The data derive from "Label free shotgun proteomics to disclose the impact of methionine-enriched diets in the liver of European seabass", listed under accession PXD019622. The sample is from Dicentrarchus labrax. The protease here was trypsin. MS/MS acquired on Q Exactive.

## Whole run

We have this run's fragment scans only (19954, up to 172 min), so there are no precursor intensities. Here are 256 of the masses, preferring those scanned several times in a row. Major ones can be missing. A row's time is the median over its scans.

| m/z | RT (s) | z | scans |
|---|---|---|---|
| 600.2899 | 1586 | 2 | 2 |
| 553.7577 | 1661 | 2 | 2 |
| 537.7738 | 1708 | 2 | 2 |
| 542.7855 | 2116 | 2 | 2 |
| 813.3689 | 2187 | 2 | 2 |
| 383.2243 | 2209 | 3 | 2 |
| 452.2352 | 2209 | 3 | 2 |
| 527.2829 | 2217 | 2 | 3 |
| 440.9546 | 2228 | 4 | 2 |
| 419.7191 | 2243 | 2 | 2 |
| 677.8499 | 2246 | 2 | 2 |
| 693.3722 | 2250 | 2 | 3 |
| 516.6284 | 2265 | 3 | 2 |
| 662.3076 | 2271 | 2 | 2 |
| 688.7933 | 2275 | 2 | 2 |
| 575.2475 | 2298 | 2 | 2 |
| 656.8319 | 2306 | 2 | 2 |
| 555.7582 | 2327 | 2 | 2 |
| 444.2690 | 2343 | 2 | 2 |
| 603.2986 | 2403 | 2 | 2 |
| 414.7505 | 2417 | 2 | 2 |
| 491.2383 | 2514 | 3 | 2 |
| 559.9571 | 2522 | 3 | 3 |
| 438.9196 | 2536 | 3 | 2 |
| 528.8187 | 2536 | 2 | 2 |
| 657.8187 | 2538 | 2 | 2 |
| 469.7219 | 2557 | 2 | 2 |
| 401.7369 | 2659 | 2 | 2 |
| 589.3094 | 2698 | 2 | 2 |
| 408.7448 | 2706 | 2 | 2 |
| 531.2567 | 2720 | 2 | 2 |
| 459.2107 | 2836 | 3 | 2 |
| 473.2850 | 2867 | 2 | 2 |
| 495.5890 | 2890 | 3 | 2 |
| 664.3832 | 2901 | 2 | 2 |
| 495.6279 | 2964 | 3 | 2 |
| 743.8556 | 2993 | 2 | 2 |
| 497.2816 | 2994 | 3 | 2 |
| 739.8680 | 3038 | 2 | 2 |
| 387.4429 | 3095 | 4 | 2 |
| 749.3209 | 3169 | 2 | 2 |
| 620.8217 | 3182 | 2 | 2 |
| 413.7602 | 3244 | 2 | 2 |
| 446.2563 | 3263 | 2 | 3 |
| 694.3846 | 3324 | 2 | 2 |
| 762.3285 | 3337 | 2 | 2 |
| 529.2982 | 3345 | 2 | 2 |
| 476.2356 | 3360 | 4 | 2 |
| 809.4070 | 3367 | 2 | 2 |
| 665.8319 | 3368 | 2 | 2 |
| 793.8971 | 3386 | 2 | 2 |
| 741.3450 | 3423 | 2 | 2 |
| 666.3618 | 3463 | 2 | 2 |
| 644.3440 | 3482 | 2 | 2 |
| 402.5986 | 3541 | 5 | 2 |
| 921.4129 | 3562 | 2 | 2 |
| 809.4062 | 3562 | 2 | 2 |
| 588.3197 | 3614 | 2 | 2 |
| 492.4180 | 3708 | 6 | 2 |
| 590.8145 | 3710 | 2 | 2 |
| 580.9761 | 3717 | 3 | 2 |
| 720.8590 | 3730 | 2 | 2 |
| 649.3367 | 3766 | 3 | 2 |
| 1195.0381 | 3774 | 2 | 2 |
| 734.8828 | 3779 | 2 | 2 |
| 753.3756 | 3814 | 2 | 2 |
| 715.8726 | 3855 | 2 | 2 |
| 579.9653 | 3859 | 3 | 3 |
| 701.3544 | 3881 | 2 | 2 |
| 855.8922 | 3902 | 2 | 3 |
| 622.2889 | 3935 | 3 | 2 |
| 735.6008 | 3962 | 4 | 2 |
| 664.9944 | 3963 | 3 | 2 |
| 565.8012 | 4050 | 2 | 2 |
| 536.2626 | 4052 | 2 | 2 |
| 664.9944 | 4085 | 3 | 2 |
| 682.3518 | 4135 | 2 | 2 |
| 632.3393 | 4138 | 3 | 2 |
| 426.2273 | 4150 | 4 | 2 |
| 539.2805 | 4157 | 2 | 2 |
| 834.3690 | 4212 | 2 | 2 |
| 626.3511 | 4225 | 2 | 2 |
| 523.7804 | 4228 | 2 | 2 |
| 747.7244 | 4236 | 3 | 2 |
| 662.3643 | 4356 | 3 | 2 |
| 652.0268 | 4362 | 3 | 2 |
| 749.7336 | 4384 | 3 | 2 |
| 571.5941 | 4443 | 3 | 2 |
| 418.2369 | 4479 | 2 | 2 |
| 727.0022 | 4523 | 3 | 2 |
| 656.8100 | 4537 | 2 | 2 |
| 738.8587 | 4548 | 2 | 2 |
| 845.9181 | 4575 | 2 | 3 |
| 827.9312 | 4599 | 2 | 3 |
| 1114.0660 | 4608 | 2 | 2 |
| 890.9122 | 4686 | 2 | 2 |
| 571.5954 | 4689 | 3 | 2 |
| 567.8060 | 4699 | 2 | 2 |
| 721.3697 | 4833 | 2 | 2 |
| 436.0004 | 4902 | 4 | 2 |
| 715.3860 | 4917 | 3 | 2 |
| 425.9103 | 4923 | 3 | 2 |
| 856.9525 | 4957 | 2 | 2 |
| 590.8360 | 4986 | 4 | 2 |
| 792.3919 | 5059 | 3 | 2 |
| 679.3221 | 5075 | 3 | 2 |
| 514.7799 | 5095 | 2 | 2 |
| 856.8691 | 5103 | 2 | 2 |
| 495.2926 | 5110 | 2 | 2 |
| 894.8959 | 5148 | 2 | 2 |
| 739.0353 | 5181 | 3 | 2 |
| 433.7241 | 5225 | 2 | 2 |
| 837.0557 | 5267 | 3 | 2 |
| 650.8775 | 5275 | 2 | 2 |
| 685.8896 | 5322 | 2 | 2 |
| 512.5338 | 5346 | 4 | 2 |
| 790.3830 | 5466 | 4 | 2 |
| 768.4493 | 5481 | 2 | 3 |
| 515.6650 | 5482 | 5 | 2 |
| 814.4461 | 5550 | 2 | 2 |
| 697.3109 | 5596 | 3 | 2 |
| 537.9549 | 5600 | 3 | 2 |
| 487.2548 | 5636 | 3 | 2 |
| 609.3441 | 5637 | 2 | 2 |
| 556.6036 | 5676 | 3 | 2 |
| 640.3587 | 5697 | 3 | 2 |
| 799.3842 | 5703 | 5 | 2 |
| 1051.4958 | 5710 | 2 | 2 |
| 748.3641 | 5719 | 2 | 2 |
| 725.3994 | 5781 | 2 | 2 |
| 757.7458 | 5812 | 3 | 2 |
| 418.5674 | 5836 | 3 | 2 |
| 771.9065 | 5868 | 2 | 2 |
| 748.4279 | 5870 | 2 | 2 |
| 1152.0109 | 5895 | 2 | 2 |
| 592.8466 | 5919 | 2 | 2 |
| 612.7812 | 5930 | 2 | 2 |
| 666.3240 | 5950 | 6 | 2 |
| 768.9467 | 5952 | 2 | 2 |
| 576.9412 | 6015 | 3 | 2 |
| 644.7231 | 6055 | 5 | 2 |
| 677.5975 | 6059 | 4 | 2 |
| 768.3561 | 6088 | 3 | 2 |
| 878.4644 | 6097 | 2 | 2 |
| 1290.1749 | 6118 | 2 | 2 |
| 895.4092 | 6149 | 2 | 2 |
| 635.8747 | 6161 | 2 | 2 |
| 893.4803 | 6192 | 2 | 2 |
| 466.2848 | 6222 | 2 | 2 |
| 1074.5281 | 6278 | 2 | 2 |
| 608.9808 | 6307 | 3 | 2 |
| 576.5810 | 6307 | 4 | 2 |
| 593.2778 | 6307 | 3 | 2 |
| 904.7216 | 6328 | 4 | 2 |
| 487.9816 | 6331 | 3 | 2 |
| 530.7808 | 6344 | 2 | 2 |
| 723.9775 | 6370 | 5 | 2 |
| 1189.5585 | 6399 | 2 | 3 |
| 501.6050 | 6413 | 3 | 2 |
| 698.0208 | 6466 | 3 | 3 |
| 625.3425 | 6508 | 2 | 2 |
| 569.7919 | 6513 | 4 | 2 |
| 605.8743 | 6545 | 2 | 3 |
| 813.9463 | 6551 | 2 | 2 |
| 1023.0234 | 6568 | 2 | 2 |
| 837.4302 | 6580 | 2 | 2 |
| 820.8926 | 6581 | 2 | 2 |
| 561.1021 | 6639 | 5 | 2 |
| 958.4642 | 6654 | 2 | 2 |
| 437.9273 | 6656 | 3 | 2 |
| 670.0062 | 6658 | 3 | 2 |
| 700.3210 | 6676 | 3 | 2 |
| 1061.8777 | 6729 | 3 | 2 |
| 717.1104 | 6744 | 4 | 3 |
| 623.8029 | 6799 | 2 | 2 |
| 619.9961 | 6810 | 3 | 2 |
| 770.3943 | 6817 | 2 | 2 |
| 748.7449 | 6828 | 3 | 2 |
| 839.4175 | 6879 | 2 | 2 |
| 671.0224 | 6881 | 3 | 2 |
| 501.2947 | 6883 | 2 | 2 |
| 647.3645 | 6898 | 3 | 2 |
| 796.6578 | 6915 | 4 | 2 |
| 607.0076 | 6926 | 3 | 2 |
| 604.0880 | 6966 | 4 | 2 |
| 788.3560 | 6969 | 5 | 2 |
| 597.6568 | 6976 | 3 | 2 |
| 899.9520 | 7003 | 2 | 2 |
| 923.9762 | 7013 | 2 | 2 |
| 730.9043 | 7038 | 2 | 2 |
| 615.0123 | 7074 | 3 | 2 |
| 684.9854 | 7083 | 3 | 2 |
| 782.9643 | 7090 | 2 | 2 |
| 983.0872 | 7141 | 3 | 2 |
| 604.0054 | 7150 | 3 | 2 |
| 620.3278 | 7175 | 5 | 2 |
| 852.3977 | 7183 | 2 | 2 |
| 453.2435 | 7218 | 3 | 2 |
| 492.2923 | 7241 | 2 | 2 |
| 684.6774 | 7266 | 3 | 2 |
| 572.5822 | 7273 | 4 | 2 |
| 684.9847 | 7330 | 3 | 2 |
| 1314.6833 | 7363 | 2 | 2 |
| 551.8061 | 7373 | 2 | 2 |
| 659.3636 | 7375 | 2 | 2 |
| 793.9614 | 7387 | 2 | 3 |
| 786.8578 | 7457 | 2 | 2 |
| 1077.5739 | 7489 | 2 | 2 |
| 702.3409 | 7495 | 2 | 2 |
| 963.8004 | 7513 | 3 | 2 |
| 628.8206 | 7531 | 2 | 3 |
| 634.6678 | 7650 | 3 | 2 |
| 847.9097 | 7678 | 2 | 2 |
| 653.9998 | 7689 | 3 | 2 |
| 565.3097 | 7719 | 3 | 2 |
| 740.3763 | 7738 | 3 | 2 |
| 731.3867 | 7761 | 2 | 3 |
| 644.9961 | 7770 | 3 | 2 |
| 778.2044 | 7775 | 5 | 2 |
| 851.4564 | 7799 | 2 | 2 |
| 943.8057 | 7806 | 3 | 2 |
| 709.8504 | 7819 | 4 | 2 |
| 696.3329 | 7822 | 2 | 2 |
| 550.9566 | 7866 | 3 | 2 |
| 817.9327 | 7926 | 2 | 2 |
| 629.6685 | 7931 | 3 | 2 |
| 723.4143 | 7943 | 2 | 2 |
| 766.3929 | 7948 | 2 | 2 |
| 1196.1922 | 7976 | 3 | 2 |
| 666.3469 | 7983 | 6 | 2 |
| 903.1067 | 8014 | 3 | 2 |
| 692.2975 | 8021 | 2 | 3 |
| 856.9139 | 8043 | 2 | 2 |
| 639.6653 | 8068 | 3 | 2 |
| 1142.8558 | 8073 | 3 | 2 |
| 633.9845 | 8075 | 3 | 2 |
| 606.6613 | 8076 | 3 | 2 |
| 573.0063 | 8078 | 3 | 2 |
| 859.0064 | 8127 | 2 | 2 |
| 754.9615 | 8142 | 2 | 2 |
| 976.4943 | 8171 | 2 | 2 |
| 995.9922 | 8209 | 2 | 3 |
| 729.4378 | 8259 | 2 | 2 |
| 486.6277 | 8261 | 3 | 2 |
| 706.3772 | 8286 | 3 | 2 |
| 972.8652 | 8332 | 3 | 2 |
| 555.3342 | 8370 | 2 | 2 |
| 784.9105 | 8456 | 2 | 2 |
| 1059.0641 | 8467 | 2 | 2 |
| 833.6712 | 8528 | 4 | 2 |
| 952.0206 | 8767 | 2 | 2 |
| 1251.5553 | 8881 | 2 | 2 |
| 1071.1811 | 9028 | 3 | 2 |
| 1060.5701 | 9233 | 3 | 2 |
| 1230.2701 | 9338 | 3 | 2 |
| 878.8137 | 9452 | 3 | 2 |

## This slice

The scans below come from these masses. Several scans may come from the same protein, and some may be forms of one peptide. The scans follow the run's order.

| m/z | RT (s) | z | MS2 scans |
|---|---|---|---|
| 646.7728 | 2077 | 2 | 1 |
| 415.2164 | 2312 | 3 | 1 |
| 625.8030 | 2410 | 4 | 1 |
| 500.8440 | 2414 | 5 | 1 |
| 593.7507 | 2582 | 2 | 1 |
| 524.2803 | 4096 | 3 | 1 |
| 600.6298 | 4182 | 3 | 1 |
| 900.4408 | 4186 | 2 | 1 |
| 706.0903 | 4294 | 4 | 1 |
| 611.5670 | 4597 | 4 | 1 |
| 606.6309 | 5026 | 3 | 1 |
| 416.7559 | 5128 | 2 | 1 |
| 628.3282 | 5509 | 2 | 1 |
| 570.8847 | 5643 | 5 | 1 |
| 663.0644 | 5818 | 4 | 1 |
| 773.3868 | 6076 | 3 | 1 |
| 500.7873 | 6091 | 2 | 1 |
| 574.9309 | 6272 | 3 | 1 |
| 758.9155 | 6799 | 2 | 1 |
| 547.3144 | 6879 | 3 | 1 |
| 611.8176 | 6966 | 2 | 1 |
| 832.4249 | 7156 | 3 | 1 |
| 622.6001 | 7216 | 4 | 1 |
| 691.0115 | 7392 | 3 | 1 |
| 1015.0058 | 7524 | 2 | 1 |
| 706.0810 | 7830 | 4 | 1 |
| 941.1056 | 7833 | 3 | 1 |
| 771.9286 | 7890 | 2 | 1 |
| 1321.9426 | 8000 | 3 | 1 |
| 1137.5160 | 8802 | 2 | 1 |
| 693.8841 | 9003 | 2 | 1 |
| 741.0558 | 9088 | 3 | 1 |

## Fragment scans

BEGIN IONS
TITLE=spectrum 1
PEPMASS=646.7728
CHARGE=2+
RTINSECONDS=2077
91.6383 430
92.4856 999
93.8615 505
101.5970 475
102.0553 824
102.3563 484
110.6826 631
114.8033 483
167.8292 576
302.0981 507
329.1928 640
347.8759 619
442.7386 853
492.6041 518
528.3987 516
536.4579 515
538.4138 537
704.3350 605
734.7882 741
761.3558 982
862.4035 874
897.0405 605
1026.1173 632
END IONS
What each peak is: 329.1928 y3 +GPR; 704.3350 y6 +PYD; 761.3558 y7 +G; 862.4035 y8 +T; 302.0981 b3 +DGE; 102.0553 E immonium
Candidate: DGEETGPYDGPR
Conf.: high
Source protein: Protein disulfide-isomerase (pdia3, A0A8C4DMZ4)

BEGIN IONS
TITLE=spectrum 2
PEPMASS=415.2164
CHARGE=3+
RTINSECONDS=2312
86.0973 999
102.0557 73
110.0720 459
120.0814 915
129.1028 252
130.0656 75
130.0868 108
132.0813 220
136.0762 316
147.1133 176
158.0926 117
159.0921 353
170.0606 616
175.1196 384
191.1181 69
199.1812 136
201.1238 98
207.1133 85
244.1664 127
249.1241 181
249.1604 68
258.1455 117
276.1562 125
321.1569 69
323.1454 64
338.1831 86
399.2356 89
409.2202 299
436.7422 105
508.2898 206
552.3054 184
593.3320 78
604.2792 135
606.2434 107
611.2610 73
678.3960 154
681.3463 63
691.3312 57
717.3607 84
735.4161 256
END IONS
What each peak is: 175.1196 y1 +R; 338.1831 y2 +Y; 409.2202 y3 +A; 508.2898 y4 +V; 678.3960 y6 +GL; 735.4161 y7 +G; 436.7422 y8(2+) +H; 158.0926 y1-NH3; 321.1569 y2-NH3; 606.2434 b6-NH3; 323.1454 internal-ANH; 86.0973 L/I immonium; 110.0720 H immonium; 136.0762 Y immonium; 159.0921 W immonium
Candidate: WANHGGLVAYR
Conf.: very high
Source protein: Inositol polyphosphate 1-phosphatase (inpp1, A0A8C4GEQ8)

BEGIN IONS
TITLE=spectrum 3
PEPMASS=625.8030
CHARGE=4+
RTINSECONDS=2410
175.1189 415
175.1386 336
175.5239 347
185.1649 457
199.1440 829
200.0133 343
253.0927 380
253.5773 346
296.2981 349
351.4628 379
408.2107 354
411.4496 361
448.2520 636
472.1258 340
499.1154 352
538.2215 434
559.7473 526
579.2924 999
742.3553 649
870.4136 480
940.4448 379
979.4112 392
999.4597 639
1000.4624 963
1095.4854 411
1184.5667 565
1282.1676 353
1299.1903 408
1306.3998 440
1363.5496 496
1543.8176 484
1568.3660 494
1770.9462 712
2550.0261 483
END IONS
What each peak is: 175.1189 y1 +R; 448.2520 y4 +SVS; 579.2924 y5 +M; 742.3553 y6 +Y; 870.4136 y7 +Q; 999.4597 y8 +E; 1184.5667 y10 +GK; 199.1440 b2 +VV
Candidate: VVLGDHDINSHEGKEQYMSVSR
Conf.: high
Source protein: pancreatic elastase (ELA3, E6ZF37)

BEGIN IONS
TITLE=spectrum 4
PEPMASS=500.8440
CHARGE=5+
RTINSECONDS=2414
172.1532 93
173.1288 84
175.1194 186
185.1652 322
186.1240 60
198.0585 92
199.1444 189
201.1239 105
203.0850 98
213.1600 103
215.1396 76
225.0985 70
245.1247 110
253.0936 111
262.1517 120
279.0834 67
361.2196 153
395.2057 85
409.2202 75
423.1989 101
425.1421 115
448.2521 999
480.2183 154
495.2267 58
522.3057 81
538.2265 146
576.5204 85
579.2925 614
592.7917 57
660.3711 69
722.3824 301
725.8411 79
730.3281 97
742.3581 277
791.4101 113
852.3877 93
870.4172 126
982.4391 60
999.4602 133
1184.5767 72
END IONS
Same neutral mass as scan 3, in a different charge state and at about the same time. Recurring here: that scan's b2, y1, y4, y5, y6, y7, y8 and y10.
What each peak is: 175.1194 y1 +R; 262.1517 y2 +S; 361.2196 y3 +V; 448.2521 y4 +S; 579.2925 y5 +M; 742.3581 y6 +Y; 870.4172 y7 +Q; 999.4602 y8 +E; 1184.5767 y10 +GK; 592.7917 y10(2+); 725.8411 y12(2+) +HE; 730.3281 y19(3+); 199.1444 b2 +VV; 245.1247 y2-NH3; 982.4391 y8-NH3; 185.1652 internal-VL-CO; 186.1240 internal-GK; 213.1600 internal-VL; 225.0985 internal-SH; 253.0936 internal-DH; 423.1989 internal-LGDH; 425.1421 internal-GDHD; 480.2183 internal-HDIN
Candidate: VVLGDHDINSHEGKEQYMSVSR
Conf.: very high
Source protein: pancreatic elastase (ELA3, E6ZF37)

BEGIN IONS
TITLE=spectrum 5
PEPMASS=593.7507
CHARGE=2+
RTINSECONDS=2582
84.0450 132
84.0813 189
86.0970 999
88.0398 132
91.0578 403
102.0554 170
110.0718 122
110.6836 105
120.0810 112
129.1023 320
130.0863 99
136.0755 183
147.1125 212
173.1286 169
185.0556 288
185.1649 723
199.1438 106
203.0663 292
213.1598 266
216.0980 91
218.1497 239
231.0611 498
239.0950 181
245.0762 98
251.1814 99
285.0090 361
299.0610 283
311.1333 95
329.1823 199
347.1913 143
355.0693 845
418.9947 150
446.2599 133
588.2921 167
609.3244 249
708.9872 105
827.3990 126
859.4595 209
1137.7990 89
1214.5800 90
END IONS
What each peak is: 147.1125 y1 +K; 218.1497 y2 +A; 347.1913 y3 +E; 446.2599 y4 +V; 609.3244 y5 +Y; 827.3990 y7 +SM; 231.0611 b2 +DD; 129.1023 y1-H2O; 130.0863 y1-NH3; 329.1823 y3-H2O; 88.0398 a1; 203.0663 a2; 84.0450 E-H2O immonium; 84.0813 K-NH3 immonium; 102.0554 E immonium; 136.0755 Y immonium
Candidate: DDESMYVEAK
Conf.: very high
Source protein: Arp2/3 complex 34 kDa subunit (arpc2, A0A8C4FDQ0)

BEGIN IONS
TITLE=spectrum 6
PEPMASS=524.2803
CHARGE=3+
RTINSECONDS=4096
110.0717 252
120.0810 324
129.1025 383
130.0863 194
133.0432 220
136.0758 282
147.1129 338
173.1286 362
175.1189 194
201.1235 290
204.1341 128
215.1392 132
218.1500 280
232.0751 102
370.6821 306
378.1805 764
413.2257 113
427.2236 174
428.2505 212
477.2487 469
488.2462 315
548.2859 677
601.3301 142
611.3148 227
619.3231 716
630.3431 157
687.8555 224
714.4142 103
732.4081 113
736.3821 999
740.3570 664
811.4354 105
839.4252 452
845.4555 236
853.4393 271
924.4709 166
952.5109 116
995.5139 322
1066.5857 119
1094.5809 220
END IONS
What each peak is: 147.1129 y1 +K; 218.1500 y2 +A; 378.1805 y3 +C[+57.0215]; 477.2487 y4 +V; 548.2859 y5 +A; 619.3231 y6 +A; 732.4081 y7 +L; 630.3431 y11(2+); 687.8555 y12(2+) +D; 736.3821 y13(2+) +P; 839.4252 b7; 952.5109 b8 +L; 1094.5809 b10 +AA; 129.1025 y1-H2O; 130.0863 y1-NH3; 201.1235 y2-NH3; 811.4354 a7; 1066.5857 a10; 232.0751 internal-C[+57.0215]A; 611.3148 internal-PDRLE; 740.3570 internal-PDRLEE; 133.0432 C(cam) immonium
Candidate: VPDRLEELAAVC[+57.0215]AK
Conf.: very high
Source protein: O-phosphoseryl-tRNA(Sec) selenium transferase (A0A8C4I2X3)

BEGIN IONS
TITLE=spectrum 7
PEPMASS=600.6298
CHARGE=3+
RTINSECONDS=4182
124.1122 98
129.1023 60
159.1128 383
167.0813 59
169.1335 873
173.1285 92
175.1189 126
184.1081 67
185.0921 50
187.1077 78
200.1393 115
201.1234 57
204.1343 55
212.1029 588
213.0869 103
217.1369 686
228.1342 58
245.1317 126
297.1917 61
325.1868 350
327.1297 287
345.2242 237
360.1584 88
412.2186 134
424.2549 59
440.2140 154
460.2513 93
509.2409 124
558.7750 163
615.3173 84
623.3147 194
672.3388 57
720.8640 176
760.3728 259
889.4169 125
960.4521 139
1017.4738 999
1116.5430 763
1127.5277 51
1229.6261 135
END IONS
What each peak is: 175.1189 y1 +R; 345.2242 y3 +VA; 460.2513 y4 +D; 623.3147 y5 +Y; 760.3728 y6 +H; 889.4169 y7 +E; 960.4521 y8 +A; 1017.4738 y9 +G; 509.2409 y9(2+); 1116.5430 y10 +V; 558.7750 y10(2+); 1229.6261 y11 +I; 615.3173 y11(2+); 672.3388 y12(2+) +N; 720.8640 y13(2+) +P; 245.1317 b2 +IM; 360.1584 b3 +D; 217.1369 a2; 184.1081 internal-PN-CO; 185.0921 internal-DP-CO; 200.1393 internal-NI-CO; 212.1029 internal-PN; 213.0869 internal-DP; 228.1342 internal-NI; 325.1868 internal-PNI; 327.1297 internal-DPN; 424.2549 internal-PNIV; 440.2140 internal-DPNI
Candidate: IMDPNIVGAEHYDVAR
Conf.: very high
Source protein: ATP synthase subunit beta (LOC127378844, A0A8C4HFH1)

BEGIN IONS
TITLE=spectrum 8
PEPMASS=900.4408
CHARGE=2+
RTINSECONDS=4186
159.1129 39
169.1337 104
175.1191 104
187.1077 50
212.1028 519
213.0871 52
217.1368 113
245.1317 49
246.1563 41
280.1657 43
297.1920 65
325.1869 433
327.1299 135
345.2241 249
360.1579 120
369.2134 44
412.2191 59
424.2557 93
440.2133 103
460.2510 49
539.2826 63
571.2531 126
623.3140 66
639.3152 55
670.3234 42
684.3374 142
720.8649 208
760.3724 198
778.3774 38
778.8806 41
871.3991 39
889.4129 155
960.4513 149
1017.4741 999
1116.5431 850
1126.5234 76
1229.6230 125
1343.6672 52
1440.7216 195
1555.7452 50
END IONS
The same neutral mass as scan 7, in a different charge state and at about the same time. Recurring here: scan 7's y5, y6, y7, y8, y9, y10, y11 and y13(2+).
What each peak is: 175.1191 y1 +R; 246.1563 y2 +A; 345.2241 y3 +V; 460.2510 y4 +D; 623.3140 y5 +Y; 760.3724 y6 +H; 889.4129 y7 +E; 960.4513 y8 +A; 1017.4741 y9 +G; 1116.5431 y10 +V; 1229.6230 y11 +I; 1343.6672 y12 +N; 1440.7216 y13 +P; 720.8649 y13(2+); 1555.7452 y14 +D; 778.3774 y14(2+); 245.1317 b2 +IM; 360.1579 b3 +D; 571.2531 b5 +PN; 684.3374 b6 +I; 871.3991 y7-H2O; 217.1368 a2; 212.1028 internal-PN; 213.0871 internal-DP; 325.1869 internal-PNI; 327.1299 internal-DPN; 424.2557 internal-PNIV; 440.2133 internal-DPNI; 778.8806 y14(2+)+i
Candidate: IMDPNIVGAEHYDVAR
Conf.: very high
Source protein: ATP synthase subunit beta (LOC127378844, A0A8C4HFH1)

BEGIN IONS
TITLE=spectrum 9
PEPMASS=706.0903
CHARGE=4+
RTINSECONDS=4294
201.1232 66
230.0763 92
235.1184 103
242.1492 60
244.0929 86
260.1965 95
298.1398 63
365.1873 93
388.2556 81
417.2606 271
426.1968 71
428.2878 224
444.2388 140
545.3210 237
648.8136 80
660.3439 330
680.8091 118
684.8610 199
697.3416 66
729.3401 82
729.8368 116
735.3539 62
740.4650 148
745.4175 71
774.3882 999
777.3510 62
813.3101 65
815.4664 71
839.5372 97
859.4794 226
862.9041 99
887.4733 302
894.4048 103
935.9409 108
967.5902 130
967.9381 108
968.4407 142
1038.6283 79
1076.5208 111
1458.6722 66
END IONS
What each peak is: 260.1965 y2 +LK; 388.2556 y3 +Q; 745.4175 y6 +NKD; 1076.5208 y9 +TDD; 680.8091 y11(2+) +HM[+15.9949]; 729.3401 y12(2+) +P; 894.4048 y15(2+) +GIC[+57.0215]; 967.9381 y16(2+) +F; 417.2606 b3 +RFI; 545.3210 b4 +Q; 660.3439 b5 +D; 774.3882 b6 +N; 887.4733 b7 +I; 444.2388 b7(2+); 648.8136 y11-CH4SO(2+); 697.3416 y12-CH4SO(2+); 935.9409 y16-CH4SO(2+); 859.4794 a7; 230.0763 internal-DN; 235.1184 internal-PH; 242.1492 internal-IQ; 244.0929 internal-QD; 729.8368 y12(2+)+i; 968.4407 y16(2+)+i
Candidate: RFIQDNIFGIC[+57.0215]PHM[+15.9949]TDDNKDQLK
Conf.: very high
Source protein: Protein disulfide-isomerase (pdia3, A0A8C4DMZ4)

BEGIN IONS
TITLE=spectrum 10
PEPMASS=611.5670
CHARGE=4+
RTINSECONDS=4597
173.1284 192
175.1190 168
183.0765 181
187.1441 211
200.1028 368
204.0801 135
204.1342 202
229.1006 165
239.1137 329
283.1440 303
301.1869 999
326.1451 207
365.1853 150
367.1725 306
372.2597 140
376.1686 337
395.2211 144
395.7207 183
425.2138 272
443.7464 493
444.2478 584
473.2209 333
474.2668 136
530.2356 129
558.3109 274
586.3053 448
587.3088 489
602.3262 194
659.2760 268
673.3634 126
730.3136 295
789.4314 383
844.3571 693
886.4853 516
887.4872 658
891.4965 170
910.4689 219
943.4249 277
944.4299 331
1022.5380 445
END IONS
What each peak is: 175.1190 y1 +R; 474.2668 y4 +DLA; 602.3262 y5 +Q; 673.3634 y6 +A; 326.1451 b3 +STH; 425.2138 b4 +V
Candidate: STHVPVGEDQVQHLELAQDLAR at M+1
Conf.: high
Source protein: Tryptophan--tRNA ligase, mitochondrial (wars2, A0A8C4HPG9)

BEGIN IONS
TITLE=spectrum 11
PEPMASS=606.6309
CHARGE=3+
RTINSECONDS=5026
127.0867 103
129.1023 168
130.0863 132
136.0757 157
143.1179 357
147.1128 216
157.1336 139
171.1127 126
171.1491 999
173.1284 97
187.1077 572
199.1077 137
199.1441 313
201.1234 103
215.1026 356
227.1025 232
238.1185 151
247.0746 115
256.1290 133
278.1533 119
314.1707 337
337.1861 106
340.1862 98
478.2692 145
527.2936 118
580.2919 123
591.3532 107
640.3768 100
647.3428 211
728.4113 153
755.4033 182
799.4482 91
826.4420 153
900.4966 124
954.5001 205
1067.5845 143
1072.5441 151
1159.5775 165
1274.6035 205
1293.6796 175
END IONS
What each peak is: 147.1128 y1 +K; 278.1533 y2 +M; 478.2692 y4 +SL; 591.3532 y5 +L; 728.4113 y6 +H; 799.4482 y7 +A; 900.4966 y8 +T; 1072.5441 y10 +GD; 1159.5775 y11 +S; 580.2919 y11(2+); 1274.6035 y12 +D; 199.1441 b2 +VV; 314.1707 b3 +D; 129.1023 y1-H2O; 130.0863 y1-NH3; 171.1491 a2; 173.1284 internal-LS-CO; 187.1077 internal-VD-CO; 201.1234 internal-LS; 215.1026 internal-VD; 247.0746 internal-MD
Candidate: VVDVMDSGDTAHLSLMK
Conf.: very high
Source protein: glycogenin glucosyltransferase (gyg1a, A0A8C4FE28)

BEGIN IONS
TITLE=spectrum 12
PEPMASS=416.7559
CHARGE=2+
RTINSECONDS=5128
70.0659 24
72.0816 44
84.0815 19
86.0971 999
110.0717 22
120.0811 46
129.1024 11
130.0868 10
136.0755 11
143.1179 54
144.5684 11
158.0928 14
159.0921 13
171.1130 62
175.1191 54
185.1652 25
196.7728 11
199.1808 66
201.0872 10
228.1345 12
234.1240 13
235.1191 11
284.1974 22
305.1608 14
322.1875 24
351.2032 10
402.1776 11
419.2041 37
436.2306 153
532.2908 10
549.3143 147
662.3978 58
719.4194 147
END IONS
What each peak is: 175.1191 y1 +R; 322.1875 y2 +F; 436.2306 y3 +N; 549.3143 y4 +I; 662.3978 y5 +L; 719.4194 y6 +G; 171.1130 b2 +LG; 284.1974 b3 +L; 158.0928 y1-NH3; 305.1608 y2-NH3; 419.2041 y3-NH3; 532.2908 y4-NH3; 143.1179 a2; 228.1345 internal-IN; 86.0971 L/I immonium; 120.0811 F immonium
Candidate: LGLINFR
Conf.: very high
Source protein: Derlin (derl1, A0A8C4DK46)

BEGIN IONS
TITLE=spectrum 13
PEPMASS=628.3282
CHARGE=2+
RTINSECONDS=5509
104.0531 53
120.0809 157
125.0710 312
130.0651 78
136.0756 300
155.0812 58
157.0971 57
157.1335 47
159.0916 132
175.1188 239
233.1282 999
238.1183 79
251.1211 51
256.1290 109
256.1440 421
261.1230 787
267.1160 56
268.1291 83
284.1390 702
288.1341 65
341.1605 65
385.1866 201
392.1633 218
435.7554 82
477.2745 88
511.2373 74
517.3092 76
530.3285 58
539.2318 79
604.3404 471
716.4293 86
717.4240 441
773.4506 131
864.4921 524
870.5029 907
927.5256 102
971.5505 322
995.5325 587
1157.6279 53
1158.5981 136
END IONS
What each peak is: 175.1188 y1 +R; 517.3092 y4 +TQI; 604.3404 y5 +S; 717.4240 y6 +I; 864.4921 y7 +F; 995.5325 y8 +M; 1158.5981 y9 +Y; 261.1230 b2 +PY; 392.1633 b3 +M; 539.2318 b4 +F; 233.1282 a2; 511.2373 a4; 104.0531 M immonium; 120.0809 F immonium; 136.0756 Y immonium
Candidate: PYMFISTQIR
Conf.: very high
Source protein: GTP cyclohydrolase 1 feedback regulatory protein (gchfr, A0A8P4GHK8)

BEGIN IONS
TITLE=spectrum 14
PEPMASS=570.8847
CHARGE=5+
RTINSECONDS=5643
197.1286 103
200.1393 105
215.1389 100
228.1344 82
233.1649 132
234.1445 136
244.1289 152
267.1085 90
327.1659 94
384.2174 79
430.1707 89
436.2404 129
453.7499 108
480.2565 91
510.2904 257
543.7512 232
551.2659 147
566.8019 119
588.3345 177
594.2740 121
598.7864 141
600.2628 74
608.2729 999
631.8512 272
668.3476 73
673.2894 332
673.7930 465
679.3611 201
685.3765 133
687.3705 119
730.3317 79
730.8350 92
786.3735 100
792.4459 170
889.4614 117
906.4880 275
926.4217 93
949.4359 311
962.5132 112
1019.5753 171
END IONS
What each peak is: 234.1445 y2 +SK; 436.2404 y4 +TT; 551.2659 y5 +D; 679.3611 y6 +K; 792.4459 y7 +L; 906.4880 y8 +N; 453.7499 y8(2+); 1019.5753 y9 +I; 510.2904 y9(2+); 588.3345 y11(2+) +GV; 631.8512 y12(2+) +S; 673.2894 b6; 786.3735 b7 +L; 949.4359 b8 +Y; 543.7512 b9(2+) +H; 608.2729 b10(2+) +E; 673.7930 b11(2+) +M; 730.3317 b12(2+) +I; 889.4614 y8-NH3; 687.3705 y13-H2O(2+); 200.1393 internal-IN-CO; 228.1344 internal-IN; 244.1289 internal-KD; 267.1085 internal-HE; 430.1707 internal-YHE; 730.8350 b12(2+)+i
Candidate: TREGNDLYHEMIESGVINLKDTTSK
Conf.: very high
Source protein: ATP synthase subunit beta (LOC127378844, A0A8C4HFH1)

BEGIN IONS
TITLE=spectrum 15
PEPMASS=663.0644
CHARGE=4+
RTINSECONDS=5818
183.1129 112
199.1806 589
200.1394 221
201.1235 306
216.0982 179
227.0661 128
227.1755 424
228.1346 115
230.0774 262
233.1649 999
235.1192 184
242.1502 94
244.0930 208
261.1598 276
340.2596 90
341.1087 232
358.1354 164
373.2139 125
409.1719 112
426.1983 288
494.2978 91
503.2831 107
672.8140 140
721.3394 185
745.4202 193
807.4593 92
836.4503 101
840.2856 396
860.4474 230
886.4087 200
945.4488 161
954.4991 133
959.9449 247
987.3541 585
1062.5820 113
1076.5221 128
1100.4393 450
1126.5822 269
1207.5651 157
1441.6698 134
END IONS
What each peak is: 503.2831 y4; 745.4202 y6 +NK; 373.2139 y6(2+); 860.4474 y7 +D; 1076.5221 y9 +TD; 1207.5651 y10 +M; 672.8140 y11(2+) +H; 1441.6698 y12 +P; 721.3394 y12(2+); 886.4087 y15(2+) +GIC[+57.0215]; 959.9449 y16(2+) +F; 261.1598 b2 +FI; 233.1649 a2; 358.1354 internal-QDN
Candidate: FIQDNIFGIC[+57.0215]PHMTDDNKDQLK
Conf.: high
Source protein: Protein disulfide-isomerase (pdia3, A0A8C4DMZ4)

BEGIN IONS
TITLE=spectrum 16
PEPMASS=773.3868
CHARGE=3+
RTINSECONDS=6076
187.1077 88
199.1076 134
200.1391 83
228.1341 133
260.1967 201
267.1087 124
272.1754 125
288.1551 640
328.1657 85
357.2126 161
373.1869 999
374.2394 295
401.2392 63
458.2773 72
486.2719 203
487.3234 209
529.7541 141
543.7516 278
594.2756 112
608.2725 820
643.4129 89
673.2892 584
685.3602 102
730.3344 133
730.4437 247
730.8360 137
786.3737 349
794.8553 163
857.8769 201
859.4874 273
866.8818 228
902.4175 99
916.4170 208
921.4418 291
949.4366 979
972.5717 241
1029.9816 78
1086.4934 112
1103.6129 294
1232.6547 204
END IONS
Relative to scan 14, this peptide measures about 532.25 Da lighter. Shared peaks include that scan's b6, b7, b8, b9(2+), b10(2+) and b12(2+). Moved by the same mass: that scan's y7 to 260.1967 (y2 here), y8 to 374.2394 (y3 here), y9 to 487.3234 (y4 here).
What each peak is: 260.1967 y2 +LK; 374.2394 y3 +N; 487.3234 y4 +I; 643.4129 y6 +GV; 730.4437 y7 +S; 859.4874 y8 +E; 972.5717 y9 +I; 1103.6129 y10 +M; 1232.6547 y11 +E; 685.3602 y12(2+) +H; 673.2892 b6; 786.3737 b7 +L; 949.4366 b8 +Y; 1086.4934 b9 +H; 543.7516 b9(2+); 608.2725 b10(2+) +E; 730.3344 b12(2+) +MI; 794.8553 b13(2+) +E; 866.8818 b15(2+) +SG; 916.4170 b16(2+) +V; 1029.9816 b18(2+) +IN; 357.2126 y3-NH3; 857.8769 b15-H2O(2+); 921.4418 a8; 200.1391 internal-IN-CO; 228.1341 internal-IN; 267.1087 internal-HE; 730.8360 b12(2+)+i
Candidate: TREGNDLYHEMIESGVINLK
Conf.: very high
Source protein: ATP synthase subunit beta (LOC127378844, A0A8C4HFH1)

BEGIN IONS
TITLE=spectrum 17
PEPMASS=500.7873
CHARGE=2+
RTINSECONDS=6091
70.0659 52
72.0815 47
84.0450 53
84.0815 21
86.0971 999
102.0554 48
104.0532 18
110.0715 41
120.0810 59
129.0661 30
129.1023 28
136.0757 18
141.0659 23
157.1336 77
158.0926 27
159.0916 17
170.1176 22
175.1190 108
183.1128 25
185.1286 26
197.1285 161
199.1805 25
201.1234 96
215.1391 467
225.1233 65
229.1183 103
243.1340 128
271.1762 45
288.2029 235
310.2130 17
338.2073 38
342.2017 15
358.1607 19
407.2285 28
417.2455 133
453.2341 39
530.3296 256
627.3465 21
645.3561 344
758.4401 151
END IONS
What each peak is: 175.1190 y1 +R; 288.2029 y2 +L; 417.2455 y3 +E; 530.3296 y4 +L; 645.3561 y5 +D; 758.4401 y6 +L; 243.1340 b2 +EL; 158.0926 y1-NH3; 271.1762 y2-NH3; 627.3465 y5-H2O; 225.1233 b2-H2O; 338.2073 b3-H2O; 453.2341 b4-H2O; 102.0554 a1; 215.1391 a2; 201.1234 internal-LD-CO; 229.1183 internal-LD; 342.2017 internal-LLD; 358.1607 internal-DLE; 84.0450 E-H2O immonium; 86.0971 L/I immonium
Candidate: ELLDLELR
Conf.: very high
Source protein: Glutamate decarboxylase-like protein 1 (LOC127367357, A0A8C4ERH6)

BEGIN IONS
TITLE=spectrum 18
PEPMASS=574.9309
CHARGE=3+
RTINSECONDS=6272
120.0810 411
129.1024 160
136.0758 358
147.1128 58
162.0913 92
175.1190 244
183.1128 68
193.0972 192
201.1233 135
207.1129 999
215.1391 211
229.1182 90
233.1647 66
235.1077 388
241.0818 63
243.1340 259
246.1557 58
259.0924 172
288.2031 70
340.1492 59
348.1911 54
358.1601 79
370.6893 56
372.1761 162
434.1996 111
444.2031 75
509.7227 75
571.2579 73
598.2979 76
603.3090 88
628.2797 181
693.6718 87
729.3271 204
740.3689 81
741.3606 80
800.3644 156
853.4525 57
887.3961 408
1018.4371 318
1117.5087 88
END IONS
What each peak is: 175.1190 y1 +R; 434.1996 y4 +SGD; 571.2579 y5 +H; 628.2797 y6 +G; 729.3271 y7 +T; 800.3644 y8 +A; 887.3961 y9 +S; 444.2031 y9(2+); 1018.4371 y10 +M; 509.7227 y10(2+); 1117.5087 y11 +V; 235.1077 b2 +SF; 348.1911 b3 +L; 207.1129 a2; 201.1233 internal-EV-CO; 215.1391 internal-LE-CO; 229.1182 internal-EV; 241.0818 internal-EE-H2O; 243.1340 internal-LE; 259.0924 internal-EE; 340.1492 internal-EEV-H2O; 358.1601 internal-EEV; 372.1761 internal-LEE; 120.0810 F immonium
Candidate: SFLEEVMSATGHSGDR
Conf.: very high
Source protein: Vacuolar protein sorting-associated protein 45 (vps45, A0A8P4KHB2)

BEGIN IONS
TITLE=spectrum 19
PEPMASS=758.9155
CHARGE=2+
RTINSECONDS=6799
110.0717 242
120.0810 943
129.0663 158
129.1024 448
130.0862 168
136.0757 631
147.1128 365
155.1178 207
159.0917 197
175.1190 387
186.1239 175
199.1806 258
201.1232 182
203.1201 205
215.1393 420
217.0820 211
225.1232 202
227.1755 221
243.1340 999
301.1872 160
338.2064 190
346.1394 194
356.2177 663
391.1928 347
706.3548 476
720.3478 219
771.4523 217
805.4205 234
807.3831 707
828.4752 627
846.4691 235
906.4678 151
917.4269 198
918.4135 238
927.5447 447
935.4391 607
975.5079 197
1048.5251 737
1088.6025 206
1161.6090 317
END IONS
What each peak is: 175.1190 y1 +R; 391.1928 y3 +SE; 720.3478 y6 +TLD; 807.3831 y7 +S; 935.4391 y8 +Q; 1048.5251 y9 +L; 1161.6090 y10 +L; 243.1340 b2 +EL; 356.2177 b3 +L; 917.4269 y8-H2O; 918.4135 y8-NH3; 225.1232 b2-H2O; 338.2064 b3-H2O; 215.1393 a2; 199.1806 internal-LL-CO; 217.0820 internal-SE; 227.1755 internal-LL
Candidate: ELLLLQSTLDSER
Conf.: very high
Source protein: Rho-associated protein kinase (rock1, A0A8C4ERE8)

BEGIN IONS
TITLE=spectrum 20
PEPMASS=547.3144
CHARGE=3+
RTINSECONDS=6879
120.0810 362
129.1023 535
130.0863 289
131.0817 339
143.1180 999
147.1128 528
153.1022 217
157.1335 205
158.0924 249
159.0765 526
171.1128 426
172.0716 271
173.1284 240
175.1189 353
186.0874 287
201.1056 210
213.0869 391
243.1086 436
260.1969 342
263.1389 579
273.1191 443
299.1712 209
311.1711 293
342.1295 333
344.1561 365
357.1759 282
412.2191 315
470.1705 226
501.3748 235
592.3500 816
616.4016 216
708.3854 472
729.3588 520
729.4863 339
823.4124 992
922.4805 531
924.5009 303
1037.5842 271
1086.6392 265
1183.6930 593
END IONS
What each peak is: 147.1128 y1 +K; 260.1969 y2 +I; 501.3748 y4 +KL; 616.4016 y5 +D; 729.4863 y6 +L; 1086.6392 y9 +DEL; 1183.6930 y10 +P; 592.3500 y10(2+); 159.0765 b2 +TG; 273.1191 b3 +N; 344.1561 b4 +A; 129.1023 y1-H2O; 130.0863 y1-NH3; 131.0817 a2; 243.1086 internal-GNA; 299.1712 internal-NAI; 342.1295 internal-PDE
Candidate: TGNAIPDELLDKLIK
Conf.: very high
Source protein: Thimet oligopeptidase (thop1, A0A8C4EC02)

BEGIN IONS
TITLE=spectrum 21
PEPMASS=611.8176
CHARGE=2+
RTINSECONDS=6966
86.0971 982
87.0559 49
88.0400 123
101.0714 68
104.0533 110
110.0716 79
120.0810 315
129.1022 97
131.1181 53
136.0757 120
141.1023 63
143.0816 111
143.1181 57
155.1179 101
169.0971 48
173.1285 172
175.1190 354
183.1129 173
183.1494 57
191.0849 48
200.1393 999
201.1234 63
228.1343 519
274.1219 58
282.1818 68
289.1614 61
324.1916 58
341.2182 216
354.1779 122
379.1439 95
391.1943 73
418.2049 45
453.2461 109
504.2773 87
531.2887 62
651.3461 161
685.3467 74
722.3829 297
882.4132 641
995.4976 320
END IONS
What each peak is: 175.1190 y1 +R; 391.1943 y3 +TD; 504.2773 y4 +L; 651.3461 y5 +F; 722.3829 y6 +A; 882.4132 y7 +C[+57.0215]; 995.4976 y8 +I; 228.1343 b2 +NL; 341.2182 b3 +I; 324.1916 b3-NH3; 87.0559 a1; 200.1393 a2; 274.1219 internal-IC[+57.0215]; 379.1439 internal-C[+57.0215]AF; 86.0971 L/I immonium; 88.0400 D immonium; 120.0810 F immonium
Candidate: NLIC[+57.0215]AFLTDR
Conf.: moderate
Next best: NIIC[+57.0215]AFLTDR, very low
These differ only by I and L, which have the same mass.
Source protein: Rho-associated protein kinase (rock1, A0A8C4ERE8)

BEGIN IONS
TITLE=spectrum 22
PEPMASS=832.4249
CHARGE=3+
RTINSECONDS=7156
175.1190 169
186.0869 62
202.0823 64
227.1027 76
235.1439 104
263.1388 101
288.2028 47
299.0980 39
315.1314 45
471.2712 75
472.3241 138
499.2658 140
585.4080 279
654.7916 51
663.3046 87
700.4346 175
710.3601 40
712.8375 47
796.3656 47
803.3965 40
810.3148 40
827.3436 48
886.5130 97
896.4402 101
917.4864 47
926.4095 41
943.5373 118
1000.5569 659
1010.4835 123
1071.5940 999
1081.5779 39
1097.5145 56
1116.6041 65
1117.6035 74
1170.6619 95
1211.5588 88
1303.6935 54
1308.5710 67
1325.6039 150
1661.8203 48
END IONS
What each peak is: 175.1190 y1 +R; 288.2028 y2 +L; 472.3241 y4 +AL; 585.4080 y5 +I; 700.4346 y6 +D; 886.5130 y7 +W; 943.5373 y8 +G; 1000.5569 y9 +G; 1071.5940 y10 +A; 1170.6619 y11 +V; 263.1388 b2 +VY; 499.2658 b4 +VH; 710.3601 b6 +PN; 896.4402 b7 +W; 1010.4835 b8 +N; 1097.5145 b9 +S; 1211.5588 b10 +N; 1325.6039 b11 +N; 663.3046 b11(2+); 712.8375 b12(2+) +V; 1308.5710 b11-NH3; 654.7916 b11-NH3(2+); 796.3656 b15-H2O(2+); 235.1439 a2; 471.2712 a4; 186.0869 internal-AGG; 202.0823 internal-NS
Candidate: VYVHPNWNSNNVAGGWDIALLR
Conf.: very high
Source protein: pancreatic elastase (ELA3, E6ZF37)

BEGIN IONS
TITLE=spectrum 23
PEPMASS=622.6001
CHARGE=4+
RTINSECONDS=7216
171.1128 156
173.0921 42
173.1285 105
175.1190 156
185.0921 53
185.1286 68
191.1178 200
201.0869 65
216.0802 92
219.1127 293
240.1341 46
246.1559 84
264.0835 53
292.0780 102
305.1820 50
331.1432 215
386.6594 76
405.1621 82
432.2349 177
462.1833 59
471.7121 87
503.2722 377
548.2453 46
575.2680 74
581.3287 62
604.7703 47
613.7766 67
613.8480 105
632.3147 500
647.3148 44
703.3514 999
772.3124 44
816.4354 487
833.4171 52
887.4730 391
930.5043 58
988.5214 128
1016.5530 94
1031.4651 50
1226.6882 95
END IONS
What each peak is: 305.1820 y3 +SAK; 581.3287 y5 +YL; 1016.5530 y9; 1226.6882 y11 +PI; 613.8480 y11(2+); 219.1127 b2 +FA; 191.1178 a2
Candidate: FALPSPEHVLGLPIGQHIYLSAK
Conf.: low
Source protein: NADH-cytochrome b5 reductase (LOC127359285, A0A8C4I1R2), if the peptide is right
Further peaks fit a co-eluting peptide: AVC[+57.0215]MLSNTTAIAEAWAR (3+), giving 171.1128 b2; 175.1190 y1; 246.1559 y2; 331.1432 b3; 432.2349 y3; 462.1833 b4; 503.2722 y4; 575.2680 b5; 632.3147 y5; 703.3514 y6; 816.4354 y7; 887.4730 y8; 988.5214 y9

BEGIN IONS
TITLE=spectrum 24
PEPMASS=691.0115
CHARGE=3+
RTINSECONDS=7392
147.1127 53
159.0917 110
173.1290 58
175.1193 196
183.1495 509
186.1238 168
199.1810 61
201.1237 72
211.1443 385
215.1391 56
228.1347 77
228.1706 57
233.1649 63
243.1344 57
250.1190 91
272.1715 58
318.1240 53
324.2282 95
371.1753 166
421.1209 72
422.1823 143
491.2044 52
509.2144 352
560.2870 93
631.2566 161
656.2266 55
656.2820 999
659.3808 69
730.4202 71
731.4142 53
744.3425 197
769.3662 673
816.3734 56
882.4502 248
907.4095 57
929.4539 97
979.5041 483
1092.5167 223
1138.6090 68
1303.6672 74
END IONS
What each peak is: 175.1193 y1 +R; 422.1823 y3 +SC[+57.0215]; 509.2144 y4 +S; 656.2820 y5 +F; 769.3662 y6 +L; 882.4502 y7 +L; 979.5041 y8 +P; 186.1238 b2 +GK; 816.3734 b7; 929.4539 b8 +L; 1092.5167 b9 +Y; 318.1240 y2-NH3; 491.2044 y4-H2O; 183.1495 internal-PL-CO; 211.1443 internal-PL; 215.1391 internal-EL-CO; 243.1344 internal-EL; 324.2282 internal-PLL; 371.1753 internal-PLC[+57.0215]; 421.1209 internal-C[+57.0215]ME; 631.2566 internal-PLC[+57.0215]ME; 744.3425 internal-PLC[+57.0215]MEL
Candidate: GKPLC[+57.0215]MELYPLLFSSC[+57.0215]R
Conf.: very high
Source protein: Choline/carnitine acyltransferase domain-containing protein (cratb, A0A8C4E9F1)

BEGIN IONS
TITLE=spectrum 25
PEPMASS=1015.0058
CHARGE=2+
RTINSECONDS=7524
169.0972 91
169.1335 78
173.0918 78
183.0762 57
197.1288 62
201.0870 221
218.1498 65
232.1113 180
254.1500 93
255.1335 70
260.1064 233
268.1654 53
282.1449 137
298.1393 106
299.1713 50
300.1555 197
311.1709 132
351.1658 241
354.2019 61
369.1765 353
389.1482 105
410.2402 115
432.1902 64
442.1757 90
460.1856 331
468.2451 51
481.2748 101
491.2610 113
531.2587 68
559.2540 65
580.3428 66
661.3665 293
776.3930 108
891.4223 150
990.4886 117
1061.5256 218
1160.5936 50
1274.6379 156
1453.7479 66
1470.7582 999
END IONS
What each peak is: 218.1498 y2 +AK; 491.2610 y4 +SW; 661.3665 y6 +GL; 776.3930 y7 +D; 891.4223 y8 +D; 990.4886 y9 +V; 1061.5256 y10 +A; 1160.5936 y11 +V; 1274.6379 y12 +N; 1470.7582 y14 +PV; 201.0870 b2 +EA; 300.1555 b3 +V; 460.1856 b4 +C[+57.0215]; 559.2540 b5 +V; 183.0762 b2-H2O; 282.1449 b3-H2O; 442.1757 b4-H2O; 173.0918 a2; 432.1902 a4; 531.2587 a5; 169.1335 internal-VP-CO; 197.1288 internal-VP; 232.1113 internal-VC[+57.0215]-CO; 260.1064 internal-VC[+57.0215]; 311.1709 internal-PVN; 410.2402 internal-VPVN; 481.2748 internal-PVNVA; 580.3428 internal-PVNVAV
Candidate: EAVC[+57.0215]VPVNVAVDDGLSWAK
Conf.: very high
Source protein: Leucine-rich repeat-containing protein 59 (lrrc59, A0A8P4G9U0)

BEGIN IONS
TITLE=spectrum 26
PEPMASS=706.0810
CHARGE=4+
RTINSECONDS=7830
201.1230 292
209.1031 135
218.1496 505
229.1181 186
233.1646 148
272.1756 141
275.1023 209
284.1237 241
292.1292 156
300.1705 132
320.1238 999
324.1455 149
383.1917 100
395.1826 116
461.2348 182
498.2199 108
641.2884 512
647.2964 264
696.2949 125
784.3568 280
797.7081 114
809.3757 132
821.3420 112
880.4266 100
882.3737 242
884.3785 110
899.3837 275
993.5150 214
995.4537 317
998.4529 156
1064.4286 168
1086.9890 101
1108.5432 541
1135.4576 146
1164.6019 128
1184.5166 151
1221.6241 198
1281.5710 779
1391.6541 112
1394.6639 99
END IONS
What each peak is: 218.1496 y2 +AK; 461.2348 y4 +NE; 647.2964 y6 +AD; 784.3568 y7 +H; 899.3837 y8 +D; 998.4529 y9 +V; 1184.5166 y11 +GE; 1281.5710 y12 +P; 641.2884 y12(2+); 1394.6639 y13 +L; 320.1238 b3 +DGF; 201.1230 y2-NH3; 292.1292 a3; 209.1031 internal-AH; 229.1181 internal-LD; 272.1756 internal-WI-CO; 284.1237 internal-PGE; 300.1705 internal-WI; 324.1455 internal-HW; 383.1917 internal-PGEV; 395.1826 internal-AHW; 498.2199 internal-PGEVD
Candidate: DGFLDGSEVAHWILPGEVDHADNEAK
Conf.: high
Source protein: EF-hand domain-containing protein (rcn3, A0A8C4DRV7)

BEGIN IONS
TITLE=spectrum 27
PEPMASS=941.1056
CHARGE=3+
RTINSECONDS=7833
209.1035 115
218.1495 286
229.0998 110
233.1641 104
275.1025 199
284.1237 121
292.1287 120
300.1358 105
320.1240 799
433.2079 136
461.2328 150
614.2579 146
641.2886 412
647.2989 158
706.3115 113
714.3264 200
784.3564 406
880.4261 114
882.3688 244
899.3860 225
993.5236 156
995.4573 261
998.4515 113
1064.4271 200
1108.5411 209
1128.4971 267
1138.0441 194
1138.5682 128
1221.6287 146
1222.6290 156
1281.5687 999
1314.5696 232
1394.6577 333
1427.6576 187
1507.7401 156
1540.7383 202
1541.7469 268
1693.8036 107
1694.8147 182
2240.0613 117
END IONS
Same neutral mass as scan 26, in a different charge state and at about the same time. Shared peaks include that scan's y4, y6, y7, y8, y9, y12, y12(2+) and y13.
What each peak is: 218.1495 y2 +AK; 461.2328 y4 +NE; 647.2989 y6 +AD; 784.3564 y7 +H; 899.3860 y8 +D; 998.4515 y9 +V; 1281.5687 y12 +PGE; 641.2886 y12(2+); 1394.6577 y13 +L; 1507.7401 y14 +I; 1693.8036 y15 +W; 320.1240 b3 +DGF; 433.2079 b4 +L; 1128.4971 b11; 1314.5696 b12 +W; 1427.6576 b13 +I; 714.3264 b13(2+); 1540.7383 b14 +L; 1694.8147 b16 +PG; 292.1287 a3; 209.1035 internal-AH; 284.1237 internal-PGE; 1541.7469 b14+i
Candidate: DGFLDGSEVAHWILPGEVDHADNEAK
Conf.: very high
Source protein: EF-hand domain-containing protein (rcn3, A0A8C4DRV7)

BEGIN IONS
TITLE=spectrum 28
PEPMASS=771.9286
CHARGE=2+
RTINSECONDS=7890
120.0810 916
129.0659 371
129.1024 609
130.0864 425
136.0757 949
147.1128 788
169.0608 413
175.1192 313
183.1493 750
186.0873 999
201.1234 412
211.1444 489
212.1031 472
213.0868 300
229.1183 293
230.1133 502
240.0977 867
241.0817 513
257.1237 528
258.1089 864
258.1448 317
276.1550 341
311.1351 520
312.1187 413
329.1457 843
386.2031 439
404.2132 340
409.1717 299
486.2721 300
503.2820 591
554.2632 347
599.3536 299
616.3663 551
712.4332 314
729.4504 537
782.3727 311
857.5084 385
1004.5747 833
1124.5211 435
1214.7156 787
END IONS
What each peak is: 147.1128 y1 +K; 276.1550 y2 +E; 404.2132 y3 +Q; 503.2820 y4 +V; 616.3663 y5 +L; 729.4504 y6 +L; 857.5084 y7 +Q; 1004.5747 y8 +F; 1214.7156 y10 +PL; 258.1089 b2 +QE; 329.1457 b3 +A; 129.1024 y1-H2O; 130.0864 y1-NH3; 258.1448 y2-H2O; 386.2031 y3-H2O; 599.3536 y10-NH3(2+); 240.0977 b2-H2O; 241.0817 b2-NH3; 311.1351 b3-H2O; 312.1187 b3-NH3; 409.1717 b4-NH3; 230.1133 a2; 183.1493 internal-PL-CO; 211.1444 internal-PL; 486.2721 internal-PLFQ; 120.0810 F immonium
Candidate: QEAPLFQLLVQEK
Conf.: very high
Source protein: Inositol polyphosphate 1-phosphatase (inpp1, A0A8C4GEQ8)

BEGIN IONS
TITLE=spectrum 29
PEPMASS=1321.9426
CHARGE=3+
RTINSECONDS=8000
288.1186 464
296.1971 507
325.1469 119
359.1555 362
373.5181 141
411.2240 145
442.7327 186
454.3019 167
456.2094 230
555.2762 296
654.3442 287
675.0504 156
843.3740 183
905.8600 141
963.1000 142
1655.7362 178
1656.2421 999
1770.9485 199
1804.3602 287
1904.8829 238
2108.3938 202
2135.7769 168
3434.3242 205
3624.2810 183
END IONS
What each peak is: 454.3019 y4; 1655.7362 y29(2+); 288.1186 b3 +DTA; 359.1555 b4 +A; 456.2094 b5 +P; 555.2762 b6 +V; 654.3442 b7 +V; 296.1971 internal-PVV
Candidate: DTAAPVVPELSSDVDTSNFDDIEEDRGEEETFPIPK
Conf.: low
Source protein: Rho-associated protein kinase (rock1, A0A8C4ERE8), if the peptide is right

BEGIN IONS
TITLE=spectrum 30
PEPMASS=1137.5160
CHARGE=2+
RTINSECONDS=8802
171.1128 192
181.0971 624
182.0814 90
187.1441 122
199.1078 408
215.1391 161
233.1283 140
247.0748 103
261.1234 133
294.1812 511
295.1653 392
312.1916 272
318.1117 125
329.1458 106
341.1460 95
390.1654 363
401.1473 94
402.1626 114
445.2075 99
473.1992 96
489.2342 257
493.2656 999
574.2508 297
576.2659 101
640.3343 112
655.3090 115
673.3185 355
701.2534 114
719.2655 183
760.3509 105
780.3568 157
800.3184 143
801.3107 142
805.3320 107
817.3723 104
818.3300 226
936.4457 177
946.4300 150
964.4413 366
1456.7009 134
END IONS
What each peak is: 182.0814 y1 +Y; 295.1653 y2 +L; 493.2656 y4 +PT; 640.3343 y5 +F; 1456.7009 y13; 247.0748 b2 +MD; 318.1117 b3 +A; 719.2655 b7; 818.3300 b8 +V; 401.1473 b4-H2O; 701.2534 b7-H2O; 800.3184 b8-H2O; 801.3107 b8-NH3; 294.1812 internal-PTL-H2O; 312.1916 internal-PTL; 329.1458 internal-NDV; 390.1654 internal-PYE; 402.1626 internal-TAND; 445.2075 internal-PSPY; 489.2342 internal-PYEV; 574.2508 internal-PSPYE; 576.2659 internal-PYEVS; 673.3185 internal-PSPYEV
Candidate: MDATANDVPSPYEVSGFPTLY
Conf.: high
Source protein: Protein disulfide-isomerase (pdia3, A0A8C4DMZ4)

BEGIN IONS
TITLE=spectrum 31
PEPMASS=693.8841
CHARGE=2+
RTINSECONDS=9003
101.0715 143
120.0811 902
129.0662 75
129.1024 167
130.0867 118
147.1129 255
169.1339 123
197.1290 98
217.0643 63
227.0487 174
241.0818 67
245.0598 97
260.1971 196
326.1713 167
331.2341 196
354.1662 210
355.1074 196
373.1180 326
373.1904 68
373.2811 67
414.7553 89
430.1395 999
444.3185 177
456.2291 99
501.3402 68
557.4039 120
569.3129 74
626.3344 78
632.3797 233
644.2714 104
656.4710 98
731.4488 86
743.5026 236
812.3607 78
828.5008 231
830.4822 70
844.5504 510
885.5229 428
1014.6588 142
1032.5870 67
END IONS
What each peak is: 147.1129 y1 +K; 260.1971 y2 +L; 331.2341 y3 +A; 444.3185 y4 +L; 557.4039 y5 +L; 656.4710 y6 +V; 743.5026 y7 +S; 844.5504 y8 +T; 1014.6588 y10 +GL; 245.0598 b2 +C[+39.9949]T; 373.1180 b3 +Q; 430.1395 b4 +G; 644.2714 b6 +LT; 129.1024 y1-H2O; 130.0867 y1-NH3; 227.0487 b2-H2O; 355.1074 b3-H2O; 812.3607 b8-H2O; 217.0643 a2; 101.0715 Q immonium
Candidate: C[+39.9949]TQGLTSVLLALK
Conf.: moderate
Source protein: Vacuolar protein sorting-associated protein 45 (vps45, A0A8P4KHB2), if the peptide is right

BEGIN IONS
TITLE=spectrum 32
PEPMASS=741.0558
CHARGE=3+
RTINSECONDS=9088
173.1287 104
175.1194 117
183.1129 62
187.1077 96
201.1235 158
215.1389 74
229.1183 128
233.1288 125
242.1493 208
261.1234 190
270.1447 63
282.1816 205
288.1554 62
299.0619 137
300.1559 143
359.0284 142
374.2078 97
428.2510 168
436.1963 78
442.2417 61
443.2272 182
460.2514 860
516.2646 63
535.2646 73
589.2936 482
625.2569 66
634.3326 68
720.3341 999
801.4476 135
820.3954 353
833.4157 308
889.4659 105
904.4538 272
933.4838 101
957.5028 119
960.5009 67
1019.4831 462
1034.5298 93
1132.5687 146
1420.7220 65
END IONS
What each peak is: 175.1194 y1 +R; 460.2514 y4 +PTS; 589.2936 y5 +E; 720.3341 y6 +M; 833.4157 y7 +L; 904.4538 y8 +A; 1019.4831 y9 +D; 1132.5687 y10 +L; 187.1077 b2 +VS; 428.2510 b4 +IQ; 801.4476 b7 +PYI; 442.2417 y4-H2O; 443.2272 y4-NH3; 282.1816 b3-H2O; 957.5028 b9-H2O; 173.1287 internal-SI-CO; 183.1129 internal-SI-H2O; 201.1235 internal-SI; 229.1183 internal-LD; 233.1288 internal-PY-CO; 242.1493 internal-IQ; 261.1234 internal-PY; 270.1447 internal-ISS-H2O; 288.1554 internal-ISS; 300.1559 internal-LDA; 374.2078 internal-PYI
Candidate: VSIQPYISSILDALMEPTSR at M+1
Conf.: very high
Source protein: Niban apoptosis regulator 2b (niban2b, A0A8C4DLF9)

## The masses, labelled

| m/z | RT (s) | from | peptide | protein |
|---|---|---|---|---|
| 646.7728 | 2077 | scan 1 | DGEETGPYDGPR | pdia3 |
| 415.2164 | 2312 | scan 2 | WANHGGLVAYR | inpp1 |
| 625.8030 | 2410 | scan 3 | VVLGDHDINSHEGKEQYMSVSR | ELA3 |
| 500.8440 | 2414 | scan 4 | VVLGDHDINSHEGKEQYMSVSR | ELA3 |
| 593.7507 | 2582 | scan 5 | DDESMYVEAK | arpc2 |
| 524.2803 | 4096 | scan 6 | VPDRLEELAAVC[+57.0215]AK | O-phosphoseryl-tRNA(Sec) selenium transferase (A0A8C4I2X3) |
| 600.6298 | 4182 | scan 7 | IMDPNIVGAEHYDVAR | ATP synthase subunit beta (A0A8C4HFH1) |
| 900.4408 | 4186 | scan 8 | IMDPNIVGAEHYDVAR | ATP synthase subunit beta (A0A8C4HFH1) |
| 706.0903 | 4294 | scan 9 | RFIQDNIFGIC[+57.0215]PHM[+15.9949]TDDNKDQLK | pdia3 |
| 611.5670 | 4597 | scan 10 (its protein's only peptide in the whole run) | STHVPVGEDQVQHLELAQDLAR at M+1 | wars2 (rests on one peptide) |
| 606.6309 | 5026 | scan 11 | VVDVMDSGDTAHLSLMK | gyg1a |
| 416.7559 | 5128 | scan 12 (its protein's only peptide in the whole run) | LGLINFR | derl1 (rests on one peptide) |
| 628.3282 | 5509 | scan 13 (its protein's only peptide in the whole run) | PYMFISTQIR | gchfr (rests on one peptide) |
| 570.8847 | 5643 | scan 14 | TREGNDLYHEMIESGVINLKDTTSK | ATP synthase subunit beta (A0A8C4HFH1) |
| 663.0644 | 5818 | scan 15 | FIQDNIFGIC[+57.0215]PHMTDDNKDQLK | pdia3 |
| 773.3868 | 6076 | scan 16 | TREGNDLYHEMIESGVINLK | ATP synthase subunit beta (A0A8C4HFH1) |
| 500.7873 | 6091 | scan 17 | ELLDLELR | Glutamate decarboxylase-like protein 1 (A0A8C4ERH6) |
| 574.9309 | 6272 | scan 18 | SFLEEVMSATGHSGDR | vps45 |
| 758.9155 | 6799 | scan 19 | ELLLLQSTLDSER | rock1 |
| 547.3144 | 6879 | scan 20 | TGNAIPDELLDKLIK | thop1 |
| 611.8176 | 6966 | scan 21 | NLIC[+57.0215]AFLTDR (I or L uncertain) | rock1 |
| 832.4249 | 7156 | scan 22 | VYVHPNWNSNNVAGGWDIALLR | ELA3 |
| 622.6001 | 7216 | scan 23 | FALPSPEHVLGLPIGQHIYLSAK (uncertain) | NADH-cytochrome b5 reductase (A0A8C4I1R2), if the peptide is right |
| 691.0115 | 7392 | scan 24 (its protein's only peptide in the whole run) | GKPLC[+57.0215]MELYPLLFSSC[+57.0215]R | cratb (rests on one peptide) |
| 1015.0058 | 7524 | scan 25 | EAVC[+57.0215]VPVNVAVDDGLSWAK | lrrc59 |
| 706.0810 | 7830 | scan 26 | DGFLDGSEVAHWILPGEVDHADNEAK | rcn3 |
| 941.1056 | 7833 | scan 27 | DGFLDGSEVAHWILPGEVDHADNEAK | rcn3 |
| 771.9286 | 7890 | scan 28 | QEAPLFQLLVQEK | inpp1 |
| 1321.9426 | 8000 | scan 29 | DTAAPVVPELSSDVDTSNFDDIEEDRGEEETFPIPK (uncertain) | rock1, if the peptide is right |
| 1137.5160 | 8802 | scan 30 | MDATANDVPSPYEVSGFPTLY | pdia3 |
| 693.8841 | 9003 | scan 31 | C[+39.9949]TQGLTSVLLALK (uncertain) | vps45, if the peptide is right |
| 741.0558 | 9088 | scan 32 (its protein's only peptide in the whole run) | VSIQPYISSILDALMEPTSR at M+1 | niban2b (rests on one peptide) |

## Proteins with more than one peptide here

- Scans 1, 9, 15 and 30: 4 peptides of Protein disulfide-isomerase (pdia3, A0A8C4DMZ4). These scans cover residues 105-116, 231-253 and 431-451 of its 508 residues.
- Scans 2 and 28: 2 peptides of Inositol polyphosphate 1-phosphatase (inpp1, A0A8C4GEQ8). These scans cover residues 24-36 and 351-361 of its 377 residues.
- Scans 3, 4 and 22: 2 peptides of pancreatic elastase (ELA3, E6ZF37). These scans cover residues 88-131 of its 286 residues.
- Scans 7, 8, 14 and 16: 3 peptides of ATP synthase subunit beta (LOC127378844, A0A8C4HFH1). These scans cover residues 231-255 and 398-413 of its 519 residues.
- Scans 19 and 21: 2 peptides of Rho-associated protein kinase (rock1, A0A8C4ERE8). These scans cover residues 311-320 and 607-619 of its 1381 residues. Scan 29 may belong here too.